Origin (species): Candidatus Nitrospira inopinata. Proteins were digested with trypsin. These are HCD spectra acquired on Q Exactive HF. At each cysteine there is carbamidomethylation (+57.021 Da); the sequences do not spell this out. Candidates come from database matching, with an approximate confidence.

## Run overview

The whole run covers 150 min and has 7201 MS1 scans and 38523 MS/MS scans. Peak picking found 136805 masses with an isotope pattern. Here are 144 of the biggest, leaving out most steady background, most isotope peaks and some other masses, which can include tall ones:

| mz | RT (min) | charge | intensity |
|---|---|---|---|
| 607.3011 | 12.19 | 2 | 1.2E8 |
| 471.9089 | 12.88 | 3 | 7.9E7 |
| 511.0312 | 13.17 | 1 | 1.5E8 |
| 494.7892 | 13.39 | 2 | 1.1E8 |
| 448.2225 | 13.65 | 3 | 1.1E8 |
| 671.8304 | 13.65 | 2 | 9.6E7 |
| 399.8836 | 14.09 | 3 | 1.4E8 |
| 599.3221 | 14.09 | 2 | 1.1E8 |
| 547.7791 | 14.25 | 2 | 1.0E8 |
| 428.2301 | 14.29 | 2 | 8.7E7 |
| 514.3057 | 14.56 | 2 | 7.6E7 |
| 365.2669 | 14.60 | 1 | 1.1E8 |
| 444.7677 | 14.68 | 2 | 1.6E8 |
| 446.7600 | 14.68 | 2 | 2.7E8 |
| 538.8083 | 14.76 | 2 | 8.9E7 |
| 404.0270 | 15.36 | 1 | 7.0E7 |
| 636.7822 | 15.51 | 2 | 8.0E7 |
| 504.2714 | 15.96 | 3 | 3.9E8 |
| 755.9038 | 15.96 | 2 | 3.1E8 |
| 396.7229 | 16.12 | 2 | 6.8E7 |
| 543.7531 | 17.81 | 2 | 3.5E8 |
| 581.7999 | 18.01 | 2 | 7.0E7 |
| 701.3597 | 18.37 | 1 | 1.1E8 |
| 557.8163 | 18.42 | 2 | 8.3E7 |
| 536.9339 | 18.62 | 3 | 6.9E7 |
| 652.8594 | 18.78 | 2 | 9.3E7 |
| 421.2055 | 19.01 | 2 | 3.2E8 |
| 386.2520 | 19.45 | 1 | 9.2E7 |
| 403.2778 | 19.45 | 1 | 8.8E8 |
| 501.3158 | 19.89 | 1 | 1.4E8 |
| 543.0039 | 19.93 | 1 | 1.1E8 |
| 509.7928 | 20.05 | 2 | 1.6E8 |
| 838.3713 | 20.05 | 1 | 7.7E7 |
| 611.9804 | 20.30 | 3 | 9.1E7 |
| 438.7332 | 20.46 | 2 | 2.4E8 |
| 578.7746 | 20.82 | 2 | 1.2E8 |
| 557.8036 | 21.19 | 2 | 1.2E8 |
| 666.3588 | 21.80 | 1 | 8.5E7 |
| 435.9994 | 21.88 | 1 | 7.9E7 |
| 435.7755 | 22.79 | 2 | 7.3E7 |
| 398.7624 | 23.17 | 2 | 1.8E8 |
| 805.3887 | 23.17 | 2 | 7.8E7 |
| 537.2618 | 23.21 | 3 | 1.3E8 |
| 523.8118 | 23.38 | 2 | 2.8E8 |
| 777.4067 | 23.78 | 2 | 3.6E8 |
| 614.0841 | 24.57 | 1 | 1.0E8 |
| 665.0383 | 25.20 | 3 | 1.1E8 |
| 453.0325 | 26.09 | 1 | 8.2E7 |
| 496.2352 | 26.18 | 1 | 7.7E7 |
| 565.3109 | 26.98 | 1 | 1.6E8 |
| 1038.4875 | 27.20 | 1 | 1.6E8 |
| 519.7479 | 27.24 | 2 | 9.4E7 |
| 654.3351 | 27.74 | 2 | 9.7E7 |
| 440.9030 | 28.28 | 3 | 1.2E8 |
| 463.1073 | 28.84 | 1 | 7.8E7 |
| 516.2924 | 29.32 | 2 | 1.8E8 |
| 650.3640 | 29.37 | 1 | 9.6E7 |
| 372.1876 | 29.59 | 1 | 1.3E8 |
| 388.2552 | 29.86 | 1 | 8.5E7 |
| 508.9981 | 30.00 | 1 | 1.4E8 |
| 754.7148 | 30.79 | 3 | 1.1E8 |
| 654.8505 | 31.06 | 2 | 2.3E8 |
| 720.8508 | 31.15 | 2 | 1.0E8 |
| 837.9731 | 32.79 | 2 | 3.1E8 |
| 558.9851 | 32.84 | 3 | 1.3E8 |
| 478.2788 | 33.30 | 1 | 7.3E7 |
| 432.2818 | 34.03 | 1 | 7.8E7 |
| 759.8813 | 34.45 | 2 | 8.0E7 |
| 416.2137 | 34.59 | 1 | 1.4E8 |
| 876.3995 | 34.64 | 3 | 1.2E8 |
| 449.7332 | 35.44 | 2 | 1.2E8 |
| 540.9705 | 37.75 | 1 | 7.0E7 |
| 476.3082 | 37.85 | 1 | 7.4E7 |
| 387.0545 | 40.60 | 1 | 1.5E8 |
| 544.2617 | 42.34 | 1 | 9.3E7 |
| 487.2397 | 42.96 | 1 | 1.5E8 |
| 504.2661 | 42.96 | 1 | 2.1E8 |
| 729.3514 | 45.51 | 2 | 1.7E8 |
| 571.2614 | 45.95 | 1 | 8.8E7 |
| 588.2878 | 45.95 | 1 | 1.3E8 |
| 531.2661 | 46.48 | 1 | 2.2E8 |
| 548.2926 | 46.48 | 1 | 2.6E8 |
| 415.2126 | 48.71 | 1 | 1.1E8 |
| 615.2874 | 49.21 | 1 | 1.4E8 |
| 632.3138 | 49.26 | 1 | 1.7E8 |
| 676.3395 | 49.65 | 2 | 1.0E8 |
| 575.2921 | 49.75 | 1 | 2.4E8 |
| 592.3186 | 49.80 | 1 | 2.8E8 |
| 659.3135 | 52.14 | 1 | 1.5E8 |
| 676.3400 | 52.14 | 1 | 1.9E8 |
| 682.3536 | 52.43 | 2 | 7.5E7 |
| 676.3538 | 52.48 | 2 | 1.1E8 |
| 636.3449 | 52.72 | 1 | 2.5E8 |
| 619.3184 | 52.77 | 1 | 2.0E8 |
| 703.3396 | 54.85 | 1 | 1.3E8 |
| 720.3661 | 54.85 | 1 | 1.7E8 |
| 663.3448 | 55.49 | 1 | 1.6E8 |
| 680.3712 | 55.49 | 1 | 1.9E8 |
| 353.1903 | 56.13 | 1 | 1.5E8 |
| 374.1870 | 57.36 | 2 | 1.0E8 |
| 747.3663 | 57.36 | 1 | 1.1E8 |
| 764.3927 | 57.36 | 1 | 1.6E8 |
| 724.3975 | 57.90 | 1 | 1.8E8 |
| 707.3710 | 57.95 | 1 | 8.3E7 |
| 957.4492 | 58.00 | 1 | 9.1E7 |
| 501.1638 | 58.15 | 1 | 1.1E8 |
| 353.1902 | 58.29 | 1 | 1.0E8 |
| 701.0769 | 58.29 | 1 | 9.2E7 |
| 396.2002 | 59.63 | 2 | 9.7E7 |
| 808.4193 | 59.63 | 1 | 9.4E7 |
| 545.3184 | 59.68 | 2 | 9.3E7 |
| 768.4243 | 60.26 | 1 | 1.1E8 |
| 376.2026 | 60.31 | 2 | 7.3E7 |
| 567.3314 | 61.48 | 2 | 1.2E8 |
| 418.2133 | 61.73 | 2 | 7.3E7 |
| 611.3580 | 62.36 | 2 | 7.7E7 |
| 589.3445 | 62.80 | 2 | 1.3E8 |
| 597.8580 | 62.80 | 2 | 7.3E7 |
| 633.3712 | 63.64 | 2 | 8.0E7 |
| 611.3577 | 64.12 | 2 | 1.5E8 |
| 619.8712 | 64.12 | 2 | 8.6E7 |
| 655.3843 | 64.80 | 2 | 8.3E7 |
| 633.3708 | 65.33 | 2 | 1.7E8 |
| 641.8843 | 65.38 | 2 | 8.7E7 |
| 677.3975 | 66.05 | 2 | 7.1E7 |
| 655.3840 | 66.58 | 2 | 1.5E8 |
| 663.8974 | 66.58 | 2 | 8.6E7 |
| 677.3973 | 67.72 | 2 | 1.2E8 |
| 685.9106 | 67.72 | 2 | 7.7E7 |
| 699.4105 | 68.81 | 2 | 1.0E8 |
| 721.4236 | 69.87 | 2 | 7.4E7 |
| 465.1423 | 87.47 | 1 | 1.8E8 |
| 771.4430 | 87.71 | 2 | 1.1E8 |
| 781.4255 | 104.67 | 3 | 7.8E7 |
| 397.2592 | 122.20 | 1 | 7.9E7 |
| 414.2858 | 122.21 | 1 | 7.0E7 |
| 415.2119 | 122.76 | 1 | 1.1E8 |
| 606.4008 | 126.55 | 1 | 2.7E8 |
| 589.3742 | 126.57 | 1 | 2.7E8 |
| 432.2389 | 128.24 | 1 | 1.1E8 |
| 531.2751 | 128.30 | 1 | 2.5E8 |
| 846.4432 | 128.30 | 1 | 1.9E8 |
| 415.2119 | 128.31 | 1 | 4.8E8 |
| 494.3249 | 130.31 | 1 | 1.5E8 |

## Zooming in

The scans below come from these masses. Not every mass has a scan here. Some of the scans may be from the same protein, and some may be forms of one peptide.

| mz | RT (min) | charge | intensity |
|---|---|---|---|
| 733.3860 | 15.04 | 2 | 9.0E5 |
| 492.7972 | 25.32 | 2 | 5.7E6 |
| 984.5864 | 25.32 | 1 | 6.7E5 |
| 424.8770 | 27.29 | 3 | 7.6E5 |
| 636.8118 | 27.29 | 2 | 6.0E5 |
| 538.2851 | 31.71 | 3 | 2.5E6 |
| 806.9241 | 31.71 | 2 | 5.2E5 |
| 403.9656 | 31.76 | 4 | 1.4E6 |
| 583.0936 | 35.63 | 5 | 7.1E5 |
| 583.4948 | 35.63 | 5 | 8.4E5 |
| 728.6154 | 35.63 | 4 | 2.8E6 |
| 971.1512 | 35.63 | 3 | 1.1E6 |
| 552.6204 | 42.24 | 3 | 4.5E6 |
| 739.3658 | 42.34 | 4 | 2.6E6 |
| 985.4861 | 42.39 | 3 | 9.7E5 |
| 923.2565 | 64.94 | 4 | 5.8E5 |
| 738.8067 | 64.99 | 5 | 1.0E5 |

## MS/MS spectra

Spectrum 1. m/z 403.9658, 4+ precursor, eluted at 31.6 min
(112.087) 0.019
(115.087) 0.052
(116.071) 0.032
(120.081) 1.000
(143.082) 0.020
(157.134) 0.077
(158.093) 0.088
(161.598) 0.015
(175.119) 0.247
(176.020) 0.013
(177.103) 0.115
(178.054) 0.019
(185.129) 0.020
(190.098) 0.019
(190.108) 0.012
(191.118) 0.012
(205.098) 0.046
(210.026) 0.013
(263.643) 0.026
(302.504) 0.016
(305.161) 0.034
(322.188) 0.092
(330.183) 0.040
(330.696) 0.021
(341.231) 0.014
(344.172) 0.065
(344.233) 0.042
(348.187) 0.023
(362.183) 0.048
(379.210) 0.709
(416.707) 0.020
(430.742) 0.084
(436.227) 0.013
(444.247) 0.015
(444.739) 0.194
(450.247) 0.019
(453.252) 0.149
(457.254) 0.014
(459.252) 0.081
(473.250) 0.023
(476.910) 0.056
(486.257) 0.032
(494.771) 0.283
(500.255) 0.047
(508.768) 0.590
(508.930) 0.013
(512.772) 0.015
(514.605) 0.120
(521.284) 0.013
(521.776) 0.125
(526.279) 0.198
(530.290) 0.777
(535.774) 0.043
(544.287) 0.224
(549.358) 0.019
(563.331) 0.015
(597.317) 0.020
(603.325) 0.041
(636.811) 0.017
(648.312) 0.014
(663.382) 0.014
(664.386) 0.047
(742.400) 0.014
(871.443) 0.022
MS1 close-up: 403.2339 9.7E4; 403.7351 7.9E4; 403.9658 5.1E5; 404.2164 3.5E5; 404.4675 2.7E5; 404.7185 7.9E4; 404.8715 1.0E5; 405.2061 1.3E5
Ion assignments:
imm R-NH3	112.087
imm F	120.081
a(2)	157.134
y(1)-NH3	158.093
y(2)^2+	161.598
y(1)	175.119
internal-FG-CO	177.103
b(2)	185.129
y(3)^2+	190.108
internal-FG	205.098
y(4)^2+	263.643
y(2)-NH3	305.161
y(2)	322.188
b(3)	341.231
y(3)-NH3	362.183
y(3)	379.210
b(7)-NH3^2+	436.227
b(7)^2+	444.739
y(11)^3+	476.910
b(8)-NH3^2+	500.255
b(8)^2+	508.768
y(12)^3+	514.605
y(4)	526.279
b(9)-NH3^2+	535.774
b(9)^2+	544.287
y(5)	597.317
b(5)	603.325
y(10)^2+	636.811
b(6)-NH3	742.400
b(7)-NH3	871.443
Rank 1: ALRFDREQAFGFR
ID confidence: 99%

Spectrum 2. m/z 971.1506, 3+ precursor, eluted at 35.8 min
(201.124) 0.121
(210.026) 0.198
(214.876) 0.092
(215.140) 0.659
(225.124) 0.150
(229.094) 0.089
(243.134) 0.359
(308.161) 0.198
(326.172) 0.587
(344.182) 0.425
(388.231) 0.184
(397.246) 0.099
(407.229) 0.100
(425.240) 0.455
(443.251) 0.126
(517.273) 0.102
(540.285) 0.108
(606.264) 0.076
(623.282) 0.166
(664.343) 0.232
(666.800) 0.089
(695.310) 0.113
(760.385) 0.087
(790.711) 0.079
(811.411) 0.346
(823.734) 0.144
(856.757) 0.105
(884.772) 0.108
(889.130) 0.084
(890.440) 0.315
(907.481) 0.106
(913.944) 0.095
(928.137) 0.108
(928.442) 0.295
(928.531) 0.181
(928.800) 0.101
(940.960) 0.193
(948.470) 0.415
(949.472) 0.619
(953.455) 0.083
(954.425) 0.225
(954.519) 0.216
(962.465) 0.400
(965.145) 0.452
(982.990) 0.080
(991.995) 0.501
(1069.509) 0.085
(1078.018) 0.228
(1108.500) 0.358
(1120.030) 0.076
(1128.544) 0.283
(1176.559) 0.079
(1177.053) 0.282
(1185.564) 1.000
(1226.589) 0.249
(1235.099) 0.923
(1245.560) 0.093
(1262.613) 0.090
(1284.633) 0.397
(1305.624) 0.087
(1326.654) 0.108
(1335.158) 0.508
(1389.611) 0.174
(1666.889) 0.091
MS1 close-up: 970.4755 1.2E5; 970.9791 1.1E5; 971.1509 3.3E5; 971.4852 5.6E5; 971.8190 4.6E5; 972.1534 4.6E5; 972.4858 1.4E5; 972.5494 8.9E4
Ion assignments:
internal-TV	201.124
a(2)	215.140
b(2)-H2O	225.124
b(2)	243.134
b(3)-H2O	326.172
b(3)	344.182
y(3)	388.231
b(4)-H2O	425.240
b(4)	443.251
y(4)	517.273
y(9)^2+	623.282
y(5)	664.343
y(10)^2+	666.800
y(11)^2+	695.310
y(6)	811.411
y(22)^3+	856.757
y(23)^3+	890.440
y(15)^2+	913.944
y(24)^3+	928.137
y(7)	948.470
parent-H2O^3+	965.145
y(16)-H2O^2+	982.990
y(16)^2+	991.995
y(18)-NH3^2+	1069.509
y(18)^2+	1078.018
y(8)	1108.500
y(19)-NH3^2+	1120.030
y(19)^2+	1128.544
y(20)-H2O^2+	1176.559
y(20)-NH3^2+	1177.053
y(20)^2+	1185.564
y(21)-NH3^2+	1226.589
y(21)^2+	1235.099
y(9)	1245.560
b(22)^2+	1262.613
y(22)^2+	1284.633
y(23)-NH3^2+	1326.654
y(23)^2+	1335.158
y(11)	1389.611
b(16)	1666.889
Rank 1: ELTVVNTGDRPIQVGSHCHFFEVNR
ID confidence: 99%

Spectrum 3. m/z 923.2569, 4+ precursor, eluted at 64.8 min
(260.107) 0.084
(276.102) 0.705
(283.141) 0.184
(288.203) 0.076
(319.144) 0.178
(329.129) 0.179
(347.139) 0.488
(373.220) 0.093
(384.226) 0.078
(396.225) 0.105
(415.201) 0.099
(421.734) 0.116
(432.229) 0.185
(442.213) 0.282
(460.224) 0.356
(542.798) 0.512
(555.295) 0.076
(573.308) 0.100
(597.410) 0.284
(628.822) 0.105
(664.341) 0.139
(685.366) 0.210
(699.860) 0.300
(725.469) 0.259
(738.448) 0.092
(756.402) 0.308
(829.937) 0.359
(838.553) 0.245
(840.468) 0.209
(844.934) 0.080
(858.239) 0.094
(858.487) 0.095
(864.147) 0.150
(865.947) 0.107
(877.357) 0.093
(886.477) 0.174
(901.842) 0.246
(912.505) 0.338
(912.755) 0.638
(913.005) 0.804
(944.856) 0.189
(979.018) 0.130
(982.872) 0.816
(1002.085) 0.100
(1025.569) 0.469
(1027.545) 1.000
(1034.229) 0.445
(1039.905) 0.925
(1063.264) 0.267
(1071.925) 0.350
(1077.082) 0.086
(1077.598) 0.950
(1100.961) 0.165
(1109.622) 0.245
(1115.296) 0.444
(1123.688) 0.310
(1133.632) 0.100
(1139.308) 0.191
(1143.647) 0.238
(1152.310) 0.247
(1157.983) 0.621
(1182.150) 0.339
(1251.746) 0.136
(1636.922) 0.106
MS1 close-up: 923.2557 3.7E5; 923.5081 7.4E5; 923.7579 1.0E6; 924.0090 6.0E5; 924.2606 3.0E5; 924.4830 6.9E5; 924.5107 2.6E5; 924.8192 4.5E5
Ion assignments:
internal-MGA	260.107
b(3)	276.102
internal-PGQ	283.141
a(4)	319.144
b(4)-H2O	329.129
b(4)	347.139
y(3)	373.220
internal-PGQL	396.225
y(8)^2+	421.734
a(5)	432.229
b(5)-H2O	442.213
b(5)	460.224
y(10)^2+	542.798
b(6)-H2O	555.295
b(6)	573.308
y(12)^2+	628.822
y(13)^2+	664.341
y(20)^3+	685.366
y(14)^2+	699.860
y(15)^2+	756.402
y(16)^2+	829.937
y(24)^3+	840.468
b(16)-H2O^2+	858.487
y(25)^3+	864.147
y(17)^2+	886.477
y(26)^3+	901.842
y(27)^3+	944.856
y(19)^2+	979.018
y(28)^3+	982.872
y(20)^2+	1027.545
y(29)^3+	1039.905
y(21)^2+	1077.082
y(30)^3+	1077.598
y(31)^3+	1115.296
y(22)^2+	1133.632
y(33)^3+	1157.983
b(15)	1636.922
Rank 1: SMGALIK[+43.0058]NELARPIVPGQLFLAAGDIEANAGRPTR
ID confidence: 85%

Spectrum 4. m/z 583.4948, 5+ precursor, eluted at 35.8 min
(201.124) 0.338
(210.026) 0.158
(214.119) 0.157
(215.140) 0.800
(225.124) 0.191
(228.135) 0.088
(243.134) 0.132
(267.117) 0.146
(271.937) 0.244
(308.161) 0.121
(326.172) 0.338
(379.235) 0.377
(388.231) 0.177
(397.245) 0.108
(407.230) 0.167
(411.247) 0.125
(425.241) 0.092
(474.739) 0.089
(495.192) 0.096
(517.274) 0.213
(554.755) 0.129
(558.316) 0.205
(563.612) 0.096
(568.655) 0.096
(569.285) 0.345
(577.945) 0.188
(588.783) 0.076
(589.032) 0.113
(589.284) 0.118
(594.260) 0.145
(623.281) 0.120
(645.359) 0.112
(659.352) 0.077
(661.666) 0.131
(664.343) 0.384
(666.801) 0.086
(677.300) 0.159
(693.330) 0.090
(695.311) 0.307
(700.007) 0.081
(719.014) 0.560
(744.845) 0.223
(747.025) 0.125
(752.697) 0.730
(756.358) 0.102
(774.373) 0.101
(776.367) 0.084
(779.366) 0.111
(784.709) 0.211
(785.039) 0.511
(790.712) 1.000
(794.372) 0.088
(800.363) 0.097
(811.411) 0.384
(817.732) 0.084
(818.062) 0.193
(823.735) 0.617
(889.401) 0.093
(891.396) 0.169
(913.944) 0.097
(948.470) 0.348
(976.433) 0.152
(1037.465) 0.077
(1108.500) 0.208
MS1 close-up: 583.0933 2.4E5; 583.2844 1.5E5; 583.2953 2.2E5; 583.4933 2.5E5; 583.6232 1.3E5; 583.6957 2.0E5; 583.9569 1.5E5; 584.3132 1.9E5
Ion assignments:
internal-TV	201.124
internal-VN	214.119
a(2)	215.140
b(2)-H2O	225.124
internal-QV	228.135
b(2)	243.134
b(3)-H2O	326.172
y(3)	388.231
b(4)-H2O	425.241
y(7)^2+	474.739
y(4)	517.274
y(8)^2+	554.755
y(9)^2+	623.281
y(16)^3+	661.666
y(5)	664.343
y(10)^2+	666.801
y(11)^2+	695.311
y(17)^3+	700.007
y(18)^3+	719.014
y(12)^2+	744.845
y(19)^3+	752.697
y(20)^3+	790.712
y(13)-NH3^2+	800.363
y(6)	811.411
y(21)^3+	823.735
y(15)^2+	913.944
y(7)	948.470
y(8)	1108.500
Rank 1: ELTVVNTGDRPIQVGSHCHFFEVNR via the M+2 peak
ID confidence: 99%

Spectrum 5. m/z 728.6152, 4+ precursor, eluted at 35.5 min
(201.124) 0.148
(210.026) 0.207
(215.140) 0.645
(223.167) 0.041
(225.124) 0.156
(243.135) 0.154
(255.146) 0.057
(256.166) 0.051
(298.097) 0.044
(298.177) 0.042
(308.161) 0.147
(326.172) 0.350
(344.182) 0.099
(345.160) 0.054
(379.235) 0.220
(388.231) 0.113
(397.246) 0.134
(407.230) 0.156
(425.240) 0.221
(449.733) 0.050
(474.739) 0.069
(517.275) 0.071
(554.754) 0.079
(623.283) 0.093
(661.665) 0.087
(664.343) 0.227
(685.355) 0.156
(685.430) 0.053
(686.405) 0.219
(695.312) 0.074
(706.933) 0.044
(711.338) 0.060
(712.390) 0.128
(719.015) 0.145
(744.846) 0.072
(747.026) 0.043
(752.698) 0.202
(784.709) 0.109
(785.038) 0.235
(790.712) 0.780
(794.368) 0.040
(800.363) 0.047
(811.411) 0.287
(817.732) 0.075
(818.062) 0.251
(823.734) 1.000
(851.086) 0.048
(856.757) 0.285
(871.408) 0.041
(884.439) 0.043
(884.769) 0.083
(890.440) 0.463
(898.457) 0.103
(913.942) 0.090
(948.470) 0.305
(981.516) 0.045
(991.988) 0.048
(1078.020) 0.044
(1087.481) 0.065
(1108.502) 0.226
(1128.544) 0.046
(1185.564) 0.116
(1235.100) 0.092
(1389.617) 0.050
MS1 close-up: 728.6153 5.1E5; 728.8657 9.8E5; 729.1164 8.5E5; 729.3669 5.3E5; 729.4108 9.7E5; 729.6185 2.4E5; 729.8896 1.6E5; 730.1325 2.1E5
The same neutral mass as scan 2, at another charge and at about the same time. Shared peaks include scan 2's y(15)^2+, y(16)^2+, y(18)^2+, y(19)^2+, y(20)^2+, y(21)^2+, y(22)^3+ and y(23)^3+.
Ion assignments:
internal-TV	201.124
a(2)	215.140
b(2)-H2O	225.124
b(2)	243.135
internal-HC	298.097
b(3)-H2O	326.172
b(3)	344.182
y(3)	388.231
b(4)-H2O	425.240
y(7)^2+	474.739
y(4)	517.275
y(8)^2+	554.754
y(9)^2+	623.283
y(16)^3+	661.665
y(5)	664.343
y(11)^2+	695.312
y(18)^3+	719.015
y(12)^2+	744.846
y(19)^3+	752.698
y(20)^3+	790.712
y(13)-NH3^2+	800.363
y(6)	811.411
y(21)^3+	823.734
y(22)^3+	856.757
y(23)^3+	890.440
y(15)^2+	913.942
y(7)	948.470
y(16)^2+	991.988
y(18)^2+	1078.020
y(8)	1108.502
y(19)^2+	1128.544
y(20)^2+	1185.564
y(21)^2+	1235.100
y(11)	1389.617
Rank 1: ELTVVNTGDRPIQVGSHCHFFEVNR
ID confidence: 99%

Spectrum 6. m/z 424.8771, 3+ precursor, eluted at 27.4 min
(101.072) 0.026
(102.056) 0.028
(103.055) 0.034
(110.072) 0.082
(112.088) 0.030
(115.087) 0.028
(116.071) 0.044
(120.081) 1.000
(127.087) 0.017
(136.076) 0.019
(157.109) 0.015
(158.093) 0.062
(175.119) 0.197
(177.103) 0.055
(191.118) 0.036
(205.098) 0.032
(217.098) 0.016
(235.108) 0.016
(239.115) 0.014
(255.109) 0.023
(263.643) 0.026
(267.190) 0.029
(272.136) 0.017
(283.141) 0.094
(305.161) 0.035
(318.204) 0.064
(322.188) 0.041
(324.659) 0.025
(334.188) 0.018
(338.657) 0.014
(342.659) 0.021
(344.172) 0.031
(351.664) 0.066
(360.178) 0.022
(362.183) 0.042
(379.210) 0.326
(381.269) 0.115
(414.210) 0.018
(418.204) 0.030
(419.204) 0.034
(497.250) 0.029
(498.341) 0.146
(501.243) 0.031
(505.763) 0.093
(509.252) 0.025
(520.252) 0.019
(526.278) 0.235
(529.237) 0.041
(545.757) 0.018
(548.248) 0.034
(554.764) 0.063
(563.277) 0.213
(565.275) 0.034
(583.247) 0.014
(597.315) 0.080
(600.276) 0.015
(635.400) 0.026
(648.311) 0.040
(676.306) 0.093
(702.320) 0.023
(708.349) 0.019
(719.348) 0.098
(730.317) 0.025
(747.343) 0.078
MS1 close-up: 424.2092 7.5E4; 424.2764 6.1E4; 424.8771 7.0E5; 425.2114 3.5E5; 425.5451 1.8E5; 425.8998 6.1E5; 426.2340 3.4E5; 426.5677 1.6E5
Against scan 1, the neutral mass is about 340.22 Da lighter. Shared peaks include that scan's y(1), y(2), y(3), y(4), y(4)^2+ and y(5). Moved by the same mass, divided by the ion's charge: that scan's b(8)^2+ to 338.657 (b(5)^2+ here).
Ion assignments:
imm Q	101.072
imm E	102.056
imm R-NH3	112.088
imm F	120.081
y(1)-H2O	157.109
y(1)-NH3	158.093
y(1)	175.119
internal-FG-CO	177.103
internal-FG	205.098
a(2)	235.108
y(4)^2+	263.643
internal-DR	272.136
y(2)-NH3	305.161
y(2)	322.188
b(5)^2+	338.657
y(3)-NH3	362.183
y(3)	379.210
internal-REQ	414.210
b(3)	419.204
y(8)-NH3^2+	497.250
y(8)^2+	505.763
y(4)-NH3	509.252
a(4)	520.252
y(4)	526.278
internal-DREQ	529.237
b(4)	548.248
y(9)-NH3^2+	554.764
y(9)^2+	563.277
y(5)	597.315
a(5)	648.311
b(5)	676.306
y(6)-NH3	708.349
a(6)	719.348
b(6)-NH3	730.317
b(6)	747.343
Rank 1: FDREQAFGFR
ID confidence: 99%

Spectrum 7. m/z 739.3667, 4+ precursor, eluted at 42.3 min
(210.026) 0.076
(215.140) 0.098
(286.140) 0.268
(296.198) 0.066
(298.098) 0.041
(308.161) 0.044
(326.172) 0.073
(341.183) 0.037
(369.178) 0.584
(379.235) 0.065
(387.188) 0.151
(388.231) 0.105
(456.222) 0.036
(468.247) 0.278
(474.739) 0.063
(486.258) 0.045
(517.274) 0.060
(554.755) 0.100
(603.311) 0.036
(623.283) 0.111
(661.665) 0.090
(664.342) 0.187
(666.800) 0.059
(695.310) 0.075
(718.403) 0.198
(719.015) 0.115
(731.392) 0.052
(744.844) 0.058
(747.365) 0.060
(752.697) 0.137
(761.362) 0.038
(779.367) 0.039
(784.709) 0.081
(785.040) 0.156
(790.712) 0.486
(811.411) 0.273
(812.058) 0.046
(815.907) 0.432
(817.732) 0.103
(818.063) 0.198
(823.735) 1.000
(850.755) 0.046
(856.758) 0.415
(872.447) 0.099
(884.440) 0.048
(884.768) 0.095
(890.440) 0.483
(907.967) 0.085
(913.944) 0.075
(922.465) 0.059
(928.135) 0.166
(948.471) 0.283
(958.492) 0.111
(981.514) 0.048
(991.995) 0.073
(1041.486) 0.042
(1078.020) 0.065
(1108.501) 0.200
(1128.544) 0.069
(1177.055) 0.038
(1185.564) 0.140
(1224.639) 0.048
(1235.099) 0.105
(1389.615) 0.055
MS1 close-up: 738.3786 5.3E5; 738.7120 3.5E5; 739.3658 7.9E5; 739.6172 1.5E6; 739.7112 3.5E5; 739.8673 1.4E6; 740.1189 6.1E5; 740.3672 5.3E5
Compared with scan 5, the neutral mass is about 43.01 Da heavier. Shared peaks include that scan's y(18)^3+, y(19)^3+, y(20)^2+, y(20)^3+, y(21)^2+, y(21)^3+, y(22)^3+ and y(23)^3+. Moved by the same mass: that scan's b(2) to 286.140, b(3) to 387.188.
Ion assignments:
internal-LT	215.140
b(2)	286.140
internal-HC	298.098
b(3)-H2O	369.178
b(3)	387.188
y(3)	388.231
b(4)-H2O	468.247
y(7)^2+	474.739
b(4)	486.258
y(4)	517.274
y(8)^2+	554.755
y(9)^2+	623.283
y(16)^3+	661.665
y(5)	664.342
y(10)^2+	666.800
y(11)^2+	695.310
y(18)^3+	719.015
y(12)^2+	744.844
y(19)^3+	752.697
y(20)^3+	790.712
y(6)	811.411
y(21)^3+	823.735
y(22)^3+	856.758
y(23)^3+	890.440
y(15)^2+	913.944
y(24)^3+	928.135
y(7)	948.471
y(16)^2+	991.995
y(18)^2+	1078.020
y(8)	1108.501
y(20)-NH3^2+	1177.055
y(20)^2+	1185.564
y(21)^2+	1235.099
y(11)	1389.615
Rank 1: [+43.0058]-ELTVVNTGDRPIQVGSHCHFFEVNR
ID confidence: 85%

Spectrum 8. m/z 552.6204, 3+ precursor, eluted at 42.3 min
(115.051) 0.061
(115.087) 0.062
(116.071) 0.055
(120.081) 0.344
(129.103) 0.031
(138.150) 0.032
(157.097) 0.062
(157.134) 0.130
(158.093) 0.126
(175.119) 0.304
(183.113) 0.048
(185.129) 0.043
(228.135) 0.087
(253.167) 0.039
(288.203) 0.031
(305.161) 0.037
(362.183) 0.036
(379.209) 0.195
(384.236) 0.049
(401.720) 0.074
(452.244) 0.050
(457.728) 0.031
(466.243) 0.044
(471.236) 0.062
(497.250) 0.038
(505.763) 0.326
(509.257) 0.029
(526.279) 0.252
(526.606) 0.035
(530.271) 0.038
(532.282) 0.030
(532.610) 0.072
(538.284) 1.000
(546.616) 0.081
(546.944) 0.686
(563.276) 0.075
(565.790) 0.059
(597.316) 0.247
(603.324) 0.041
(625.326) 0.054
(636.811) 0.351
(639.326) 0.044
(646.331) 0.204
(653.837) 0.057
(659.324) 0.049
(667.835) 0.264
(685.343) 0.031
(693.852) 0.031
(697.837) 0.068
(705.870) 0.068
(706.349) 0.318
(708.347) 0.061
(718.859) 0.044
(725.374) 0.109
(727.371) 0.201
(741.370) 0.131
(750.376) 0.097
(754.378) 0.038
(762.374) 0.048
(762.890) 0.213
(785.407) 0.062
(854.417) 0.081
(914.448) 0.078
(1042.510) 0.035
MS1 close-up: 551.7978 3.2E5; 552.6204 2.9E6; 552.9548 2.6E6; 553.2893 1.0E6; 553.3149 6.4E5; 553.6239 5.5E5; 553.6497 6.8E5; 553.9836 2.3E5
Compared with scan 1, this peptide measures about 43.01 Da heavier. The peaks in common include that scan's y(1), y(3), y(4), y(5) and y(10)^2+. Shifted by that mass, divided by the ion's charge: scan 1's b(2) to 228.135, b(3) to 384.236, b(5) to 646.331, b(7)^2+ to 466.243, b(8)^2+ to 530.271.
Ion assignments:
b(1)	115.051
imm F	120.081
y(1)-NH3	158.093
y(1)	175.119
b(2)	228.135
y(2)-NH3	305.161
y(3)-NH3	362.183
y(3)	379.209
b(3)	384.236
b(6)^2+	401.720
b(7)-NH3^2+	457.728
b(7)^2+	466.243
y(8)-NH3^2+	497.250
y(8)^2+	505.763
y(4)-NH3	509.257
y(4)	526.279
b(8)^2+	530.271
parent-H2O^3+	546.616
parent-NH3^3+	546.944
y(9)^2+	563.276
b(9)^2+	565.790
y(5)	597.316
y(10)^2+	636.811
b(10)^2+	639.326
b(5)	646.331
b(11)-NH3^2+	659.324
b(11)^2+	667.835
y(11)-NH3^2+	706.349
y(6)-NH3	708.347
y(6)	725.374
b(12)^2+	741.370
y(12)-NH3^2+	762.890
b(6)-NH3	785.407
y(7)	854.417
b(7)-NH3	914.448
b(8)-NH3	1042.510
Rank 1: [+43.0058]-ALRFDREQAFGFR
ID confidence: 85%

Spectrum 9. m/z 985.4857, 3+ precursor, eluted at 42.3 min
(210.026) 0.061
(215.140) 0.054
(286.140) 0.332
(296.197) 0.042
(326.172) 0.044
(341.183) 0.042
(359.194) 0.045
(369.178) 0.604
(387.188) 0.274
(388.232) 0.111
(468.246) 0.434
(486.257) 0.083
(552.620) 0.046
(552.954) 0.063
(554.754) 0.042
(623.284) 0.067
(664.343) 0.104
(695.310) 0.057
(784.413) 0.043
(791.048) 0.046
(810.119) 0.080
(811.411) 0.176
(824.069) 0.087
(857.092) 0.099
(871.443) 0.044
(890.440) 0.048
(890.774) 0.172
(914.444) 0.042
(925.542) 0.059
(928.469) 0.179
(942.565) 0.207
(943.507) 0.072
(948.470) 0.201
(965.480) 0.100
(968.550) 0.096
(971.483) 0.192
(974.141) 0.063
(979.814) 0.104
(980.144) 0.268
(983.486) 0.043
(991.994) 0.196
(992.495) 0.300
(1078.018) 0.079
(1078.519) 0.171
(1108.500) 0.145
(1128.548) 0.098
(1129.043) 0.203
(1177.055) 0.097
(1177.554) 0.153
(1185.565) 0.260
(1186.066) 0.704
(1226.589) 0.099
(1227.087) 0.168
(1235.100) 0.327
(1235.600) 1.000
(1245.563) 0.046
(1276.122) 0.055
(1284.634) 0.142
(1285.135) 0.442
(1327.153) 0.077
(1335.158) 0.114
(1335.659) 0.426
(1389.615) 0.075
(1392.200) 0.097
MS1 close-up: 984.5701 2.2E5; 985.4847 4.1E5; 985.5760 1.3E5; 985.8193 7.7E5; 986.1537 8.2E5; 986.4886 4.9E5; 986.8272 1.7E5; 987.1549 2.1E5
The same neutral mass as scan 7, at another charge and at about the same time. The peaks in common include scan 7's y(9)^2+, y(11), y(11)^2+, y(16)^2+, y(18)^2+, y(20)^2+, y(21)^2+ and y(23)^3+.
Ion assignments:
internal-LT	215.140
b(2)	286.140
a(3)	359.194
b(3)-H2O	369.178
b(3)	387.188
y(3)	388.232
b(4)-H2O	468.246
b(4)	486.257
y(8)^2+	554.754
y(9)^2+	623.284
y(5)	664.343
y(11)^2+	695.310
y(6)	811.411
y(23)^3+	890.440
y(7)	948.470
parent-NH3^3+	979.814
parent-NH3^3+ isotope	980.144
y(16)-NH3^2+	983.486
y(16)^2+	991.994
y(16)^2+ isotope	992.495
y(18)^2+	1078.018
y(18)^2+ isotope	1078.519
y(8)	1108.500
y(20)-NH3^2+	1177.055
y(20)-NH3^2+ isotope	1177.554
y(20)^2+	1185.565
y(20)^2+ isotope	1186.066
y(21)-NH3^2+	1226.589
y(21)-NH3^2+ isotope	1227.087
y(21)^2+	1235.100
y(9)	1245.563
y(22)-NH3^2+	1276.122
y(22)^2+	1284.634
y(23)^2+	1335.158
y(11)	1389.615
Rank 1: [+43.0058]-ELTVVNTGDRPIQVGSHCHFFEVNR
ID confidence: 85%

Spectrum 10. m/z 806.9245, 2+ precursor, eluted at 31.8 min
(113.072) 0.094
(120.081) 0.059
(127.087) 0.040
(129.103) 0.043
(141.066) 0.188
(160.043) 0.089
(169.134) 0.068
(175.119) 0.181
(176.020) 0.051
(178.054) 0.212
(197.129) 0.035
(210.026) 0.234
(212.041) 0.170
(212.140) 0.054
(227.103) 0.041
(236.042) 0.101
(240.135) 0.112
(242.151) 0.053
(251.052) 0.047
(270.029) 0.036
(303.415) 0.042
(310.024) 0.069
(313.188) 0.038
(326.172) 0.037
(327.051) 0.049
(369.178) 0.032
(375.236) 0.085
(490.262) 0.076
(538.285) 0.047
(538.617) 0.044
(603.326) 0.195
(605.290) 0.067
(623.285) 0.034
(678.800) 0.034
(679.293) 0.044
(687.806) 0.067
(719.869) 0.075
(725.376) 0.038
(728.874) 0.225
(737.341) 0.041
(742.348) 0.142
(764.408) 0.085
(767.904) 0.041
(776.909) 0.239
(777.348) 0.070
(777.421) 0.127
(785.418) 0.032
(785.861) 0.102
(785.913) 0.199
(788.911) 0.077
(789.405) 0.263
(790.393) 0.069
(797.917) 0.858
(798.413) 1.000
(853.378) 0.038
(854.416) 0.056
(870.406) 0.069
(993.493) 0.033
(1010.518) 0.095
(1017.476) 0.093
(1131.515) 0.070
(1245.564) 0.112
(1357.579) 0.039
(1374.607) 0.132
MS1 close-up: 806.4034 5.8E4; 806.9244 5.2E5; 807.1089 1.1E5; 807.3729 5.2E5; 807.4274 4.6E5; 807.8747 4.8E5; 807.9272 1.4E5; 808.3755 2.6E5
Compared with scan 8, this peptide measures about 43.00 Da lighter. The peaks in common include scan 8's y(1), y(6) and y(7). Moved by the same mass, divided by the ion's charge: scan 8's b(5) to 603.326, b(12)^2+ to 719.869.
Ion assignments:
imm F	120.081
y(1)	175.119
b(5)	603.326
b(12)^2+	719.869
y(6)	725.376
parent-H2O^2+	797.917
parent-NH3^2+	798.413
y(7)	854.416
y(8)-NH3	993.493
y(8)	1010.518
Rank 1: ALRFDREQAFGFR
ID confidence: 90%

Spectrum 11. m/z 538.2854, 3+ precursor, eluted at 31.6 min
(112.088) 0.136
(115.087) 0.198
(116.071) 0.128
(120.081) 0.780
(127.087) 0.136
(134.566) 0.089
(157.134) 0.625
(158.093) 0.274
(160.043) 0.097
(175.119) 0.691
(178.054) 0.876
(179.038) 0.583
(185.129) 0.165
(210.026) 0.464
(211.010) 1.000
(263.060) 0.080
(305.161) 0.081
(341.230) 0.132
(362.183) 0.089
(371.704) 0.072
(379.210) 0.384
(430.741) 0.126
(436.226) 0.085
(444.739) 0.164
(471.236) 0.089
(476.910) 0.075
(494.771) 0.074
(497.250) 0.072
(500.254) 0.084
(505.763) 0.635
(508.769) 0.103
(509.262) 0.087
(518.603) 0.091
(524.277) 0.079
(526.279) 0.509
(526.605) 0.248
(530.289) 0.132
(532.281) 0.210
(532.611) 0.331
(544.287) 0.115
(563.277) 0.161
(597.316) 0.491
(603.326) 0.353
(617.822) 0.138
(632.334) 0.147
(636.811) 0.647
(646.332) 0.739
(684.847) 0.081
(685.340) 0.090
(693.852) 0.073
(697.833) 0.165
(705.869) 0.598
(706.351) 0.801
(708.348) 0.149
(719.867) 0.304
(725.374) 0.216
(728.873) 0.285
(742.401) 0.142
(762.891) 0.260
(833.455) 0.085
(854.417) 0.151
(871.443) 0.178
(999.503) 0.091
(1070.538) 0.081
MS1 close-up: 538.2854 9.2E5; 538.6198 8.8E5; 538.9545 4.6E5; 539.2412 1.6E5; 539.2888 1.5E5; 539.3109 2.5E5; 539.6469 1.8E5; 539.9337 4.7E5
Same neutral mass as scan 10, in a different charge state and at about the same time. Recurring here: that scan's b(5), b(12)^2+, y(1), y(6) and y(7).
Ion assignments:
imm R-NH3	112.088
imm F	120.081
a(2)	157.134
y(1)-NH3	158.093
y(1)	175.119
b(2)	185.129
y(2)-NH3	305.161
b(3)	341.230
y(3)-NH3	362.183
b(6)-NH3^2+	371.704
y(3)	379.210
b(7)-NH3^2+	436.226
b(7)^2+	444.739
y(11)^3+	476.910
y(8)-NH3^2+	497.250
b(8)-NH3^2+	500.254
y(8)^2+	505.763
b(8)^2+	508.769
y(4)	526.279
parent-H2O^3+	532.281
parent-NH3^3+	532.611
b(9)^2+	544.287
y(9)^2+	563.277
y(5)	597.316
b(5)	603.326
b(10)^2+	617.822
y(10)^2+	636.811
b(11)^2+	646.332
y(11)-NH3^2+	706.351
y(6)-NH3	708.348
b(12)^2+	719.867
y(6)	725.374
b(6)-NH3	742.401
y(12)-NH3^2+	762.891
y(7)	854.417
b(7)-NH3	871.443
b(8)-NH3	999.503
b(9)-NH3	1070.538
Rank 1: ALRFDREQAFGFR
ID confidence: 99%

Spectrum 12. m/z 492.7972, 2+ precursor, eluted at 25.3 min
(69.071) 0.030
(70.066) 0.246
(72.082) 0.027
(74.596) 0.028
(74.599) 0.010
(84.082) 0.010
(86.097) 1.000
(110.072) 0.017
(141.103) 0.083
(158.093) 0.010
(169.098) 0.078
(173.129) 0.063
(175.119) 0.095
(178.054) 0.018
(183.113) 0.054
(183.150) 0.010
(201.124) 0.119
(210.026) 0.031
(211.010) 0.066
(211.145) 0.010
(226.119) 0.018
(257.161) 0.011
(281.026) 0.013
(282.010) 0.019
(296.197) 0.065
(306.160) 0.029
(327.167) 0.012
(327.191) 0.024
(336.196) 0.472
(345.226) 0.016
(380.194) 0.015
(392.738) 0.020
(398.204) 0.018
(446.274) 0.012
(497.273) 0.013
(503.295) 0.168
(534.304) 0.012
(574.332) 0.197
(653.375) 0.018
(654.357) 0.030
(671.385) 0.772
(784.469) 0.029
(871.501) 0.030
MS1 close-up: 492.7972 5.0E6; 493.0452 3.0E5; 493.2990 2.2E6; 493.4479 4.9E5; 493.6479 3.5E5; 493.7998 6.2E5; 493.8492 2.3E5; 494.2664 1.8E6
Ion assignments:
imm P	70.066
imm V	72.082
imm L/I	86.097
internal-PA-CO	141.103
y(1)-NH3	158.093
internal-PA	169.098
a(2)	173.129
y(1)	175.119
b(2)-H2O	183.113
internal-IP-CO	183.150
b(2)	201.124
internal-IP	211.145
internal-PAG	226.119
y(2)-NH3	257.161
b(3)-H2O	296.197
internal-PAGT	327.167
y(7)-H2O^2+	327.191
y(7)^2+	336.196
y(3)	345.226
y(8)^2+	392.738
internal-PAGTA	398.204
y(4)	446.274
internal-PAGTAV	497.273
y(5)	503.295
y(6)	574.332
y(7)-H2O	653.375
y(7)-NH3	654.357
y(7)	671.385
y(8)	784.469
y(9)	871.501
Rank 1: LSIPAGTAVR
ID confidence: 99%

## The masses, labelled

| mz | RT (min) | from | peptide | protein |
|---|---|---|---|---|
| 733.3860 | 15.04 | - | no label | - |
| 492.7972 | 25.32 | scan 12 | LSIPAGTAVR | ureB |
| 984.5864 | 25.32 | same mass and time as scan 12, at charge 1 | LSIPAGTAVR | ureB |
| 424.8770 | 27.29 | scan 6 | FDREQAFGFR | ureB |
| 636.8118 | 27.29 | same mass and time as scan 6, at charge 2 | FDREQAFGFR | ureB |
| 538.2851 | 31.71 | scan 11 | ALRFDREQAFGFR | ureB |
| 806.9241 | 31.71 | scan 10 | ALRFDREQAFGFR | ureB |
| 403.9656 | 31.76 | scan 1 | ALRFDREQAFGFR | ureB |
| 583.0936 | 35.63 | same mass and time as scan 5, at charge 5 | ELTVVNTGDRPIQVGSHCHFFEVNR | ureB |
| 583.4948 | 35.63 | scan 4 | ELTVVNTGDRPIQVGSHCHFFEVNR via the M+2 peak | ureB |
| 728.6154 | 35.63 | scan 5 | ELTVVNTGDRPIQVGSHCHFFEVNR | ureB |
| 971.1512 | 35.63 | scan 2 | ELTVVNTGDRPIQVGSHCHFFEVNR | ureB |
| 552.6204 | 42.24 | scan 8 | [+43.0058]-ALRFDREQAFGFR | ureB |
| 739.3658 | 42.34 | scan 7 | [+43.0058]-ELTVVNTGDRPIQVGSHCHFFEVNR | ureB |
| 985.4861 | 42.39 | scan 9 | [+43.0058]-ELTVVNTGDRPIQVGSHCHFFEVNR | ureB |
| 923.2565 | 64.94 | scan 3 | SMGALIK[+43.0058]NELARPIVPGQLFLAAGDIEANAGRPTR | ureB |
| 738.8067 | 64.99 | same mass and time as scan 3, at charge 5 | SMGALIK[+43.0058]NELARPIVPGQLFLAAGDIEANAGRPTR | ureB |

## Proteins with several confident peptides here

- Scans 1, 2, 3, 4, 5, 6, 7, 8, 9, 10, 11 and 12: 5 peptides of Urease subunit beta (ureB, A0A0S4KYM1, Candidatus Nitrospira). These scans cover residues 18-100 of its 156 residues.